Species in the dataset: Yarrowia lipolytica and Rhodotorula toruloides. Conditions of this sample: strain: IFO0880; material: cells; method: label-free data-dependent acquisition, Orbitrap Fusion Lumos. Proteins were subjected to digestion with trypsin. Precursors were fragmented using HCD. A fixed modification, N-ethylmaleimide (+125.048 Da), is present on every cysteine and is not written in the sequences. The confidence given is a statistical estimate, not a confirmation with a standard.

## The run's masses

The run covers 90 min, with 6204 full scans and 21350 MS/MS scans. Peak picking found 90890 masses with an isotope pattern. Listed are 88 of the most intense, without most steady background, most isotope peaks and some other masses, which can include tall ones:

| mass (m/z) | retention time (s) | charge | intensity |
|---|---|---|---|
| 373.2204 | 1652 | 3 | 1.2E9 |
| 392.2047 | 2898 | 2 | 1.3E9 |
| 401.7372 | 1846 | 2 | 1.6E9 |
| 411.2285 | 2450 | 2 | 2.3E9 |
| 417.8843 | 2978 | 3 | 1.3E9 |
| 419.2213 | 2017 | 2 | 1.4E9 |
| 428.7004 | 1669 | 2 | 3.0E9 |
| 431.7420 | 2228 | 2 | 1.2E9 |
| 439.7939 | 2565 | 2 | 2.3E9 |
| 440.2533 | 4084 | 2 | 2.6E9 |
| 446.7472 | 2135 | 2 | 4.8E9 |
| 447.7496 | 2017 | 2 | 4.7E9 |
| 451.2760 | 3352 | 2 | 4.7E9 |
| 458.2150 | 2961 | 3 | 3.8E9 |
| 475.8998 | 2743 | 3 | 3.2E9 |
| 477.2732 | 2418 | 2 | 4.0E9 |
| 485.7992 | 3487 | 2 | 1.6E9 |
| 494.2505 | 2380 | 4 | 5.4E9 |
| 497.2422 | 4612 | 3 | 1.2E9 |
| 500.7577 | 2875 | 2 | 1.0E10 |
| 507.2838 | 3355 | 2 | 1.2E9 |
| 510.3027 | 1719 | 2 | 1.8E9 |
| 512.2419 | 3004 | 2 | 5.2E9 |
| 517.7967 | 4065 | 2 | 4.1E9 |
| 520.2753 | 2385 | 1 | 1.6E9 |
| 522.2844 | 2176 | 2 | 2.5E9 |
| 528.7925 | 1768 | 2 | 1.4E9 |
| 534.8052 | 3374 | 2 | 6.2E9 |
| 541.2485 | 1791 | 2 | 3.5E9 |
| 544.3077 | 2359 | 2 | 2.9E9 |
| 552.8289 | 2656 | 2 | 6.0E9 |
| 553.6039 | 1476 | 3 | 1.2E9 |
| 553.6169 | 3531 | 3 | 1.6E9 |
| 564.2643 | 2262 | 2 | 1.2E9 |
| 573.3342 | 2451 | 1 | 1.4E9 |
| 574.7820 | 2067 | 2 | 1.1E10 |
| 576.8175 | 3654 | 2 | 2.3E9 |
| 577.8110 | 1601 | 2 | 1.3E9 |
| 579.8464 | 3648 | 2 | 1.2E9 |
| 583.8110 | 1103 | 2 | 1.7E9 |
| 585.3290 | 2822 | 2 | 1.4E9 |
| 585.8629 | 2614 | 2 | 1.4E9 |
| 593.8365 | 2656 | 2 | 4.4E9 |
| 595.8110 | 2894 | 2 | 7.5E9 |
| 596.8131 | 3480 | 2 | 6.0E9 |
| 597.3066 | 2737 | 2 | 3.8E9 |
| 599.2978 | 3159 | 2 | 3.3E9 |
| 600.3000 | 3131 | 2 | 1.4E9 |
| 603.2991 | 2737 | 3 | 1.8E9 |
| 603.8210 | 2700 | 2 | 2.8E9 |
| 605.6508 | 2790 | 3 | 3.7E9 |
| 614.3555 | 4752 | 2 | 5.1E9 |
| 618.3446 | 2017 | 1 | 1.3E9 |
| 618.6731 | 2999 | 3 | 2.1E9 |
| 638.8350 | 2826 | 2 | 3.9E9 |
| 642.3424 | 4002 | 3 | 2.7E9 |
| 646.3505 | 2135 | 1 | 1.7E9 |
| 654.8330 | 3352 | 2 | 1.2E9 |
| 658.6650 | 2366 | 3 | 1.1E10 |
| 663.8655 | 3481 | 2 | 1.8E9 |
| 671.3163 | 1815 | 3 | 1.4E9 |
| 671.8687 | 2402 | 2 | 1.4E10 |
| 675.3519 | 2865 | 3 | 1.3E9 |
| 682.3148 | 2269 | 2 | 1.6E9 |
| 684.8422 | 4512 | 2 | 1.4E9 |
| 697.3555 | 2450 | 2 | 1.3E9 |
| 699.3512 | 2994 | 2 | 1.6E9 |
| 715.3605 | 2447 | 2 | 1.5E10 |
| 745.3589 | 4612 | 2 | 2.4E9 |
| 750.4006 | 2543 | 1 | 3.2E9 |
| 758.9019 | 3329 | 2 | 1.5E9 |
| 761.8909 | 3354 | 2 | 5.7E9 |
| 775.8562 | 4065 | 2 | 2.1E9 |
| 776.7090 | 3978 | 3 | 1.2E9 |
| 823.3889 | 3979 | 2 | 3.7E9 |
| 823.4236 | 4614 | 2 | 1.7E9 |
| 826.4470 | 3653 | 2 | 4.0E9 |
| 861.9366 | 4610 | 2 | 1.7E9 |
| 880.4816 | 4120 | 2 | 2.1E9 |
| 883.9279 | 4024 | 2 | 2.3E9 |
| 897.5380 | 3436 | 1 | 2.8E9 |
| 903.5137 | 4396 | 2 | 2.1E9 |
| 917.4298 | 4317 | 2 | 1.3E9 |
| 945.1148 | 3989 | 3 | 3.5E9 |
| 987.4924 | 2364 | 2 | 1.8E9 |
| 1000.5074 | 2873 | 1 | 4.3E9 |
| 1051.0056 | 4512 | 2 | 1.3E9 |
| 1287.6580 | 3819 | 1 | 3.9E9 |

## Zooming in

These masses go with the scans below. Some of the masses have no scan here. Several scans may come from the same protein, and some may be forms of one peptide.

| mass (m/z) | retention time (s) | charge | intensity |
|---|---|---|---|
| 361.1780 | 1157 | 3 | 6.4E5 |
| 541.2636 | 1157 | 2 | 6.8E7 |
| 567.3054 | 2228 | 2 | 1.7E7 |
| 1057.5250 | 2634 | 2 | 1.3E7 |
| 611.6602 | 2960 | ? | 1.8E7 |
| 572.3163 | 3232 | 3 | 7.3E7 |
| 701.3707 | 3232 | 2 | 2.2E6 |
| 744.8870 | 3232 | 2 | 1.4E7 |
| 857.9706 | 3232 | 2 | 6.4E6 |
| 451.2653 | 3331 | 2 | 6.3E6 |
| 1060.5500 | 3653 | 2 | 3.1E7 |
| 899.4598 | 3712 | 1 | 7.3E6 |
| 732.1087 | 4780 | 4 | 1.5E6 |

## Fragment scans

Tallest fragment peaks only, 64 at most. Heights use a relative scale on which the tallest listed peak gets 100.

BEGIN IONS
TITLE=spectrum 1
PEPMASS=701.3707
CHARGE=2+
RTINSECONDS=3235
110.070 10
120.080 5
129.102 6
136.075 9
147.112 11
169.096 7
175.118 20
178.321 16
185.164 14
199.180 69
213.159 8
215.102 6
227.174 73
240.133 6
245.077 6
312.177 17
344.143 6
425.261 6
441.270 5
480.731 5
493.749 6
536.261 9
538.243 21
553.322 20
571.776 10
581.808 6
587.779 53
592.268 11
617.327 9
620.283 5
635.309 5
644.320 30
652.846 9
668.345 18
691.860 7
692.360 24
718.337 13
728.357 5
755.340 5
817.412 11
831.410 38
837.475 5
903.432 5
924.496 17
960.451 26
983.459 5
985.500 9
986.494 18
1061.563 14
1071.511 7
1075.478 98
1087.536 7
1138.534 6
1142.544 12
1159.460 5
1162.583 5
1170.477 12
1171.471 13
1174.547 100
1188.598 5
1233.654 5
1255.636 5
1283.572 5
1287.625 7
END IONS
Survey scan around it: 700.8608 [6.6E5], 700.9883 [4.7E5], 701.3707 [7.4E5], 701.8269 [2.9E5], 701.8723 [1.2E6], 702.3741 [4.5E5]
Sequences that fit: {"PAATHSYTIEALK": 0.99}
Fragment annotation: 110.070 immonium H, 129.102 y1-H2O, 136.075 immonium Y, 147.112 y1, 169.096 b2, 240.133 b3, 536.261 b10++, 571.776 b11++, 581.808 y10++, 617.327 y11++, 644.320 y12-NH3++, 652.846 y12++, 692.360 precursor-H2O++, 837.475 y7, 924.496 y8, 1061.563 y9, 1071.511 b10, 1142.544 b11, 1233.654 y11, 1255.636 b12

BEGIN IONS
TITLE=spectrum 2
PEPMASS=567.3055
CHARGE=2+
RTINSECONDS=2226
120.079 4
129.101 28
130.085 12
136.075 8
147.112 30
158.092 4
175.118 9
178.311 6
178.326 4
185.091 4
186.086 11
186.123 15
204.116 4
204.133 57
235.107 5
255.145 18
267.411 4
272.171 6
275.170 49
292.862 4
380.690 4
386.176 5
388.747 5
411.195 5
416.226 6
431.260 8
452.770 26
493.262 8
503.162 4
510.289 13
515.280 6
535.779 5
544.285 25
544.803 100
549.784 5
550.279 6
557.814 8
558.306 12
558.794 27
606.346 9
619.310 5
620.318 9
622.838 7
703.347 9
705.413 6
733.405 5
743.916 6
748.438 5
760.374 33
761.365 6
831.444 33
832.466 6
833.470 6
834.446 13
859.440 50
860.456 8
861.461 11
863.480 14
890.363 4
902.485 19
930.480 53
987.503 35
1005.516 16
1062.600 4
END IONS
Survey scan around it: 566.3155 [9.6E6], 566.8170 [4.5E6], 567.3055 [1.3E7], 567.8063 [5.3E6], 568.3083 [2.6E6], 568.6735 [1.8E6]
Sequences that fit: {"NDRFGLGVAGK": 0.99}
Fragment annotation: 120.079 immonium F, 129.101 y1-H2O, 130.085 y1-NH3, 147.112 y1, 186.123 y2-H2O, 204.133 y2, 275.170 y3, 380.690 b7++, 386.176 b3, 431.260 y5, 452.770 y9++, 510.289 y10++, 558.306 precursor-H2O++, 558.794 precursor-NH3++, 703.347 b6, 748.438 y8, 760.374 b7, 831.444 a8, 859.440 b8, 902.485 a9, 930.480 b9, 987.503 b10

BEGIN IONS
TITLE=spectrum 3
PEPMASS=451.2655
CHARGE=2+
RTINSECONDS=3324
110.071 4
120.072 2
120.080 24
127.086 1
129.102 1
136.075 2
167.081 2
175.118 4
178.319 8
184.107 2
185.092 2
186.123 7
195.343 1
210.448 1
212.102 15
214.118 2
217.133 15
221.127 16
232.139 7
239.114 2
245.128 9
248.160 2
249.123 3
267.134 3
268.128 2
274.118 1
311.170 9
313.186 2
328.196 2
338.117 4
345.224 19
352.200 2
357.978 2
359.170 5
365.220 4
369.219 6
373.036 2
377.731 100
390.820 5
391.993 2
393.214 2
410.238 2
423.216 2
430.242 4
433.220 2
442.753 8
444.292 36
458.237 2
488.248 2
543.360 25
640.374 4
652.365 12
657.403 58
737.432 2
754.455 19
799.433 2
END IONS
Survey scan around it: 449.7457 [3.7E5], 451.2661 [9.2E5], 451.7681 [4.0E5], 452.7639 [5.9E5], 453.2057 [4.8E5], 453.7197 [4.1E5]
Sequences that fit: {"FPNVVLGR": 0.99}
Fragment annotation: 120.080 immonium F, 175.118 y1, 184.107 int PN-CO, 186.123 int NV-CO, 212.102 int PN, 214.118 int NV, 217.133 a2, 232.139 y2, 245.128 b2, 311.170 int PNV, 313.186 int NVV, 328.196 y3-NH3, 345.224 y3, 359.170 b3, 369.219 y7-NH3++, 377.731 y7++, 410.238 int PNVV, 430.242 a4, 442.753 precursor-NH3++, 444.292 y4, 458.237 b4, 543.360 y5, 640.374 y6-NH3, 657.403 y6, 737.432 y7-NH3, 754.455 y7

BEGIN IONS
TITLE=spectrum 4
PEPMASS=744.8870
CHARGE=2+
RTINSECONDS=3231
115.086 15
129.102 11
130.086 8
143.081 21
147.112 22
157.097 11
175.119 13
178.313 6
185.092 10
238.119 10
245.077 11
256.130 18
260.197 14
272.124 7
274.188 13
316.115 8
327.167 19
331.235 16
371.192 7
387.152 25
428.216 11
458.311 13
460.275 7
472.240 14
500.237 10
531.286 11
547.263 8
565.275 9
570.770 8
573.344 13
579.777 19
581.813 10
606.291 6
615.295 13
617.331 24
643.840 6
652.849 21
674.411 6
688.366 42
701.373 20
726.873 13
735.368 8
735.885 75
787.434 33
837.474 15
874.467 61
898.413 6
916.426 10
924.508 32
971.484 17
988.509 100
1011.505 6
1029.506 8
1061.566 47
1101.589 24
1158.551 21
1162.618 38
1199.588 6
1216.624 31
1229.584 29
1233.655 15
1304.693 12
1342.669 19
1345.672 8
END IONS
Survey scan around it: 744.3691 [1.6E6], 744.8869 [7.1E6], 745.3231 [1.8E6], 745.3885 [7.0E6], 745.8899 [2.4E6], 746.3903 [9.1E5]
Against scan 1, the neutral mass is about 87.03 Da heavier. The two peak together, so the shorter may have broken off the longer in the ion source. Recurring here: that scan's y1, y7, y8, y9, y10++, y11, y11++ and y12++. Moved by the same mass, divided by the ion's charge: scan 1's b2 to 256.130 (b3 here), b3 to 327.167 (b4 here), b10 to 1158.551 (b11 here), b10++ to 579.777 (b11++ here), b11 to 1229.584 (b12 here).
Sequences that fit: {"SPAATHSYTIEALK": 0.99}
Fragment annotation: 115.086 int AA-CO, 129.102 y1-H2O, 130.086 y1-NH3, 143.081 int AA, 147.112 y1, 157.097 a2, 185.092 b2, 238.119 b3-H2O, 256.130 b3, 260.197 y2, 327.167 b4, 331.235 y3, 428.216 b5, 460.275 y4, 531.286 y9++, 547.263 b6-H2O, 565.275 b6, 570.770 b11-H2O++, 579.777 b11++, 581.813 y10++, 606.291 b12-H2O++, 615.295 b12++, 617.331 y11++, 643.840 y12-H2O++, 652.849 y12++, 674.411 y6, 701.373 y13++, 735.885 precursor-H2O++, 837.474 y7, 898.413 b9-H2O, 916.426 b9, 924.508 y8, 1029.506 b10, 1061.566 y9, 1158.551 b11, 1162.618 y10, 1216.624 y11-NH3, 1229.584 b12, 1233.655 y11, 1304.693 y12, 1342.669 b13

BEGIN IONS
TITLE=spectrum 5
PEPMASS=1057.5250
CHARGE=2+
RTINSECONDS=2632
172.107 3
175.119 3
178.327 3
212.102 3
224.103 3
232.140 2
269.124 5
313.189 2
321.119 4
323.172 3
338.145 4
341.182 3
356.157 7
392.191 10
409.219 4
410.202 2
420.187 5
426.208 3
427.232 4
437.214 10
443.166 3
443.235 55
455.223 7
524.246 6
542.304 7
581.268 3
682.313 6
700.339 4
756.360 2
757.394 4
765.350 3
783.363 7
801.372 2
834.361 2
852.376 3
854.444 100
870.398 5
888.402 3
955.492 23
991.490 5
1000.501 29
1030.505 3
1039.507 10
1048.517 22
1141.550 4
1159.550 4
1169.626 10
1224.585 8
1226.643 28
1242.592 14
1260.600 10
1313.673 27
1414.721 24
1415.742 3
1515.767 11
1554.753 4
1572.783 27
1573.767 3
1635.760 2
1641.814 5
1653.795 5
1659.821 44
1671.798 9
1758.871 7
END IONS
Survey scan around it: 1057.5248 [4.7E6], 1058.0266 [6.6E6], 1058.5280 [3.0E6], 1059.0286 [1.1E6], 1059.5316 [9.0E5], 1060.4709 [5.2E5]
Sequences that fit: {"GGPGSVSGTTSGLTTPGGTVPNGR": 0.99}
Fragment annotation: 175.119 y1, 212.102 b3, 232.140 y2, 269.124 b4, 338.145 b5-H2O, 341.182 int PGSV, 356.157 b5, 426.208 y4-NH3, 437.214 b6-H2O, 443.235 y4, 455.223 b6, 524.246 b7-H2O, 542.304 y5, 581.268 b8-H2O, 682.313 b9-H2O, 757.394 y8, 783.363 b10-H2O, 801.372 b10, 854.444 y9, 870.398 b11-H2O, 888.402 b11, 955.492 y10, 991.490 y22-H2O++, 1000.501 y22++, 1039.507 y11-NH3, 1048.517 precursor-H2O++, 1141.550 b14-H2O, 1159.550 b14, 1169.626 y12, 1226.643 y13, 1242.592 b15-H2O, 1260.600 b15, 1313.673 y14, 1414.721 y15, 1515.767 y16, 1554.753 b19-H2O, 1572.783 y17, 1641.814 y18-H2O, 1653.795 b20-H2O, 1659.821 y18, 1671.798 b20, 1758.871 y19

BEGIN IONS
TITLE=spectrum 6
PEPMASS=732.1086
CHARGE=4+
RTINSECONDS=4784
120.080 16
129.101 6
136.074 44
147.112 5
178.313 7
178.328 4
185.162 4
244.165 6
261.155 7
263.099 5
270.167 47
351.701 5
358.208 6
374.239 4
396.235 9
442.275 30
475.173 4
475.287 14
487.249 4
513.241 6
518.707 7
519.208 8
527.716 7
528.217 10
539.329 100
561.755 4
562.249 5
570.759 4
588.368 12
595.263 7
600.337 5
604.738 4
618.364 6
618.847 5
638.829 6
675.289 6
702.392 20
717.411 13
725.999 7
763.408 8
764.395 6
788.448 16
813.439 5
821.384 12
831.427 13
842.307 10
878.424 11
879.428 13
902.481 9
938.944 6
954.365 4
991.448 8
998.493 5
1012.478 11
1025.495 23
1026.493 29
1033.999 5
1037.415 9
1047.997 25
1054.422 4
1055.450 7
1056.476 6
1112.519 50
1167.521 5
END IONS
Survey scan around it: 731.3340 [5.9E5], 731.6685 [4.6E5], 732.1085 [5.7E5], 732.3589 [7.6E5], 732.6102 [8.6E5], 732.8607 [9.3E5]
Sequences that fit: no reliable match

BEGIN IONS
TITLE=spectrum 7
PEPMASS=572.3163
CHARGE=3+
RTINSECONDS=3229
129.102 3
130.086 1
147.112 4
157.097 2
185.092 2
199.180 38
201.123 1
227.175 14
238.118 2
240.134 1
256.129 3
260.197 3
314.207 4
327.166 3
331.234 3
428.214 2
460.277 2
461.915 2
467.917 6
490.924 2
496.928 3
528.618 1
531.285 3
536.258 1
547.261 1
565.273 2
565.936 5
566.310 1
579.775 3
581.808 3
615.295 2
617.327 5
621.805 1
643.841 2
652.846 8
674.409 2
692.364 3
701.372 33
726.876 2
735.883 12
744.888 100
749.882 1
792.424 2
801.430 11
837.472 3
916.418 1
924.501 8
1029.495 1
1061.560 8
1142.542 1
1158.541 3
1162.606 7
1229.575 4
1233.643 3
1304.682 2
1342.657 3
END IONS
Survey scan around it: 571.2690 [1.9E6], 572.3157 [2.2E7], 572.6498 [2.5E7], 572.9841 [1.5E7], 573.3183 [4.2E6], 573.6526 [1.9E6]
Compared with scan 4, this peptide measures about 226.17 Da heavier. The two peak together, so the shorter may have broken off the longer in the ion source. Shared peaks include scan 4's y9++, y10, y10++, y11, y11++, y12, y12++ and y13++.
Sequences that fit: {"IISPAATHSYTIEALK": 0.99}
Fragment annotation: 129.102 y1-H2O, 130.086 y1-NH3, 147.112 y1, 157.097 int SP-CO, 185.092 int SP, 199.180 a2, 201.123 int IS, 227.175 b2, 238.118 int SPA-H2O, 240.134 int PAA, 256.129 int SPA, 260.197 y2, 314.207 b3, 327.166 int SPAA, 331.234 y3, 460.277 y4, 467.917 y13+++, 496.928 y14+++, 531.285 y9++, 565.273 int PAATHS, 566.310 precursor-H2O+++, 581.808 y10++, 617.327 y11++, 643.841 y12-H2O++, 652.846 y12++, 674.409 y6, 692.364 y13-H2O++, 701.372 y13++, 735.883 y14-H2O++, 744.888 y14++, 792.424 y15-H2O++, 801.430 y15++, 837.472 y7, 924.501 y8, 1061.560 y9, 1162.606 y10, 1233.643 y11, 1304.682 y12

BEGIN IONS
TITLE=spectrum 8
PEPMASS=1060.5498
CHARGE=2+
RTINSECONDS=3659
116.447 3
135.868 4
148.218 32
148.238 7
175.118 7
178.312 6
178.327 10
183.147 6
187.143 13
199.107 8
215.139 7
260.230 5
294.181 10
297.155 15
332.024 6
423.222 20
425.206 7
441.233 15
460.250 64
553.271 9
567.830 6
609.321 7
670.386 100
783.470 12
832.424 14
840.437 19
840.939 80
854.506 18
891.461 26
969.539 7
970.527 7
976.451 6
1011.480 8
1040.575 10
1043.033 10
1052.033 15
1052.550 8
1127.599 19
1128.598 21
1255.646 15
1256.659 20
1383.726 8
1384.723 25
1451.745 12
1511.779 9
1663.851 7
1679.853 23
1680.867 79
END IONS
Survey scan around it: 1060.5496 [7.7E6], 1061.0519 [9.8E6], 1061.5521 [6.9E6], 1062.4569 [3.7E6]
Sequences that fit: {"EPLTPAQQQSADALPLPSTR": 0.99}
Fragment annotation: 175.118 y1, 187.143 int LT-CO, 199.107 a2, 215.139 int LT, 297.155 int PAQ, 423.222 b4-H2O, 441.233 b4, 460.250 y4, 553.271 int PAQQQ, 609.321 b6, 670.386 y6, 783.470 y7, 840.437 y16++, 854.506 y8, 969.539 y9, 1040.575 y10, 1052.033 precursor-NH3++, 1127.599 y11, 1128.598 y11 isotope, 1383.726 y13, 1511.779 y14, 1679.853 y16

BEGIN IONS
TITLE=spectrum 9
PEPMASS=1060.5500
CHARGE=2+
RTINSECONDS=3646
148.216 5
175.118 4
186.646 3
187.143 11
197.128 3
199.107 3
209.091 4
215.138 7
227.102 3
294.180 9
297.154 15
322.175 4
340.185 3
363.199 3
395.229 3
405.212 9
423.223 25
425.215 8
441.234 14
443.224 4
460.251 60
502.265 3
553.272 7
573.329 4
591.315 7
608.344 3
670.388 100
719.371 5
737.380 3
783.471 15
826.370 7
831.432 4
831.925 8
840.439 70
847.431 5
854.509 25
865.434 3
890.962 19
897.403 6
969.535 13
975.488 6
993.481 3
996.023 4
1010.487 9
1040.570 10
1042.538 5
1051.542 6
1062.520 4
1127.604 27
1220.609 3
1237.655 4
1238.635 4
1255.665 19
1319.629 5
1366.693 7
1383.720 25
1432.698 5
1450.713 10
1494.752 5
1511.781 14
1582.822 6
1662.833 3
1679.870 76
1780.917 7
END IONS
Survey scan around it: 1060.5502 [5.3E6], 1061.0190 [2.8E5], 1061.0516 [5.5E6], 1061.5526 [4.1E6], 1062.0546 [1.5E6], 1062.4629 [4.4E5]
The same precursor as scan 8 and at about the same time. The peaks in common include that scan's y8, y9, y10, y11, y13, y14, y16 and y16++.
Sequences that fit: {"EPLTPAQQQSADALPLPSTR": 0.99}
Fragment annotation: 175.118 y1, 187.143 int LT-CO, 197.128 int LT-H2O, 199.107 a2, 209.091 b2-H2O, 215.138 int LT, 227.102 b2, 297.154 int PAQ, 322.175 b3-H2O, 340.185 b3, 363.199 y3, 395.229 int PLPS, 423.223 b4-H2O, 425.215 int PAQQ, 441.234 b4, 443.224 y4-NH3, 460.251 y4, 553.272 int PAQQQ, 573.329 y5, 591.315 b6-H2O, 670.388 y6, 719.371 b7-H2O, 737.380 b7, 783.471 y7, 831.432 y16-H2O++, 831.925 y16-NH3++, 840.439 y16++, 847.431 b8-H2O, 854.509 y8, 865.434 b8, 890.962 y17++, 969.535 y9, 975.488 b9-H2O, 996.023 y19++, 1040.570 y10, 1051.542 precursor-H2O++, 1062.520 b10-H2O, 1127.604 y11, 1237.655 y12-H2O, 1238.635 y12-NH3, 1255.665 y12, 1319.629 b13-H2O, 1366.693 y13-NH3, 1383.720 y13, 1432.698 b14-H2O, 1450.713 b14, 1494.752 y14-NH3, 1511.781 y14, 1582.822 y15, 1662.833 y16-NH3, 1679.870 y16, 1780.917 y17

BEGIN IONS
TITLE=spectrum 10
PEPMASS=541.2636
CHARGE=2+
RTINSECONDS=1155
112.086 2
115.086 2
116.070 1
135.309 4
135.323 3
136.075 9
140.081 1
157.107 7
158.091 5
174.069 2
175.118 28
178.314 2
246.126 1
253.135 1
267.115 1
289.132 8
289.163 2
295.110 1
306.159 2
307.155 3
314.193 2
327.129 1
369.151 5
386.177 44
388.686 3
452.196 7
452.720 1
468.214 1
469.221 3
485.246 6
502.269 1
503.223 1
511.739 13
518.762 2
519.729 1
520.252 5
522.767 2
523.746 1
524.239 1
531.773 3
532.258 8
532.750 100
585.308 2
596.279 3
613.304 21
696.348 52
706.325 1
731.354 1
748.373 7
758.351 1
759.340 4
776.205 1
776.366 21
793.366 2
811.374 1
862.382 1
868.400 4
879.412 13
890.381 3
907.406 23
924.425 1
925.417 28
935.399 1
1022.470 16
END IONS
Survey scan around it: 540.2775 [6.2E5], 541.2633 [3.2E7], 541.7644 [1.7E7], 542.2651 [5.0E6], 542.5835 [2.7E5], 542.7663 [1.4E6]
Sequences that fit: {"RGGDVQYMR": 0.99}
Fragment annotation: 112.086 immonium R-NH3, 136.075 immonium Y, 157.107 y1-H2O, 158.091 y1-NH3, 175.118 y1, 267.115 int YM-CO, 289.132 y2-NH3, 295.110 int YM, 306.159 y2, 307.155 b6++, 369.151 b4-NH3, 386.177 b4, 388.686 b7++, 452.196 y3-NH3, 468.214 b5-NH3, 469.221 y3, 485.246 b5, 532.258 precursor-H2O++, 532.750 precursor-NH3++, 585.308 a6, 596.279 b6-NH3, 613.304 b6, 696.348 y5, 748.373 a7, 758.351 b7-H2O, 759.340 b7-NH3, 776.366 b7, 793.366 y6-H2O, 811.374 y6, 868.400 y7, 879.412 a8, 890.381 b8-NH3, 907.406 b8, 925.417 y8

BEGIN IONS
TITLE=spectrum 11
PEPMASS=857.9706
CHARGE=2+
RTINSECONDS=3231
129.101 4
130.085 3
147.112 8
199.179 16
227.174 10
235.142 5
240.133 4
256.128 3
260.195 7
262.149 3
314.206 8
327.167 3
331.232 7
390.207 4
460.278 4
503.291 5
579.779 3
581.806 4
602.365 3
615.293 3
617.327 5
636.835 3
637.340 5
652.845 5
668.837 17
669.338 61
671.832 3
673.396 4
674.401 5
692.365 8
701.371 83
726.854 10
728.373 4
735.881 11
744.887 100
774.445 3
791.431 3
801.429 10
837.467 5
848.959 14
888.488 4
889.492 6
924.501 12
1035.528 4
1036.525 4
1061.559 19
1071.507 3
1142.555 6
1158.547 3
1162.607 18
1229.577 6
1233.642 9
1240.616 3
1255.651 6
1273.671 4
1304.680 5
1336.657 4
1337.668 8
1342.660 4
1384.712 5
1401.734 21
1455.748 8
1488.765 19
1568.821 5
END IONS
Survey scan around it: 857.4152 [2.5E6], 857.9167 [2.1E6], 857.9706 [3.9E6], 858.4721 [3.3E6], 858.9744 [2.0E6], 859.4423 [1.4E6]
Same neutral mass as scan 7, in a different charge state and at about the same time. Shared peaks include scan 7's y10++, y11, y11++, y12, y12++, y13++, y14++ and y15++.
Sequences that fit: {"IISPAATHSYTIEALK": 0.99}
Fragment annotation: 129.101 y1-H2O, 130.085 y1-NH3, 147.112 y1, 199.179 a2, 227.174 b2, 240.133 int PAA, 256.128 int SPA, 260.195 y2, 314.206 b3, 327.167 int SPAA, 331.232 y3, 460.278 y4, 581.806 y10++, 617.327 y11++, 652.845 y12++, 674.401 y6, 692.365 y13-H2O++, 701.371 y13++, 728.373 b14++, 735.881 y14-H2O++, 744.887 y14++, 791.431 b8, 801.429 y15++, 837.467 y7, 848.959 precursor-H2O++, 924.501 y8, 1061.559 y9, 1162.607 y10, 1233.642 y11, 1255.651 b12, 1304.680 y12, 1384.712 b13, 1401.734 y13, 1455.748 b14, 1488.765 y14, 1568.821 b15

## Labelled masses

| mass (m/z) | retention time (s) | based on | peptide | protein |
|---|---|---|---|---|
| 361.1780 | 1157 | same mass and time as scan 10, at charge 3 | RGGDVQYMR | Pre-mRNA-processing protein 45 (A0A511KKT8) |
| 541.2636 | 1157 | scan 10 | RGGDVQYMR | Pre-mRNA-processing protein 45 (A0A511KKT8) |
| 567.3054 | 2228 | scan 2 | NDRFGLGVAGK | Pre-mRNA-processing protein 45 (A0A511KKT8) |
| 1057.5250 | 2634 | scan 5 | GGPGSVSGTTSGLTTPGGTVPNGR | Glycogen [starch] synthase (A0A2T0A2L6) |
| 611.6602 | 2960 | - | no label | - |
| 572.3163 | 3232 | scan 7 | IISPAATHSYTIEALK | Glycogen [starch] synthase (A0A2T0A2L6) |
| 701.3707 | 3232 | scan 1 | PAATHSYTIEALK | Glycogen [starch] synthase (A0A2T0A2L6) |
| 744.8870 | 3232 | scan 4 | SPAATHSYTIEALK | Glycogen [starch] synthase (A0A2T0A2L6) |
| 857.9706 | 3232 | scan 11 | IISPAATHSYTIEALK | Glycogen [starch] synthase (A0A2T0A2L6) |
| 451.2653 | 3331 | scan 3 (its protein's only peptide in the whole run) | FPNVVLGR | FGENESH: predicted gene_6.241 protein (A0A0K3CEU1) (rests on one peptide) |
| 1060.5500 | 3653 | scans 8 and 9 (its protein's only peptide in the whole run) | EPLTPAQQQSADALPLPSTR | BY PROTMAP: gi|472588206|gb|EMS25678.1| pentatricopeptide repeat protein [Rhodosporidium toruloides NP11] gi|647395992|emb|CDR37987.1| RHTO0S03e01618g1_1 [Rhodosporidium toruloides] (A0A0K3CF99) (rests on one peptide) |
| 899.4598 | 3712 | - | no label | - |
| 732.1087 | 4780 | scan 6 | no label | - |

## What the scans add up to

- Scans 1, 4, 5, 7 and 11: 4 peptides of Glycogen [starch] synthase (AAT19DRAFT_9596, A0A2T0A2L6). These scans cover residues 365-380 and 710-733 of its 755 residues.
- Scans 2 and 10: 2 peptides of Pre-mRNA-processing protein 45 (Rt10032_c10g4081, A0A511KKT8). These scans cover residues 179-187 and 537-547 of its 611 residues.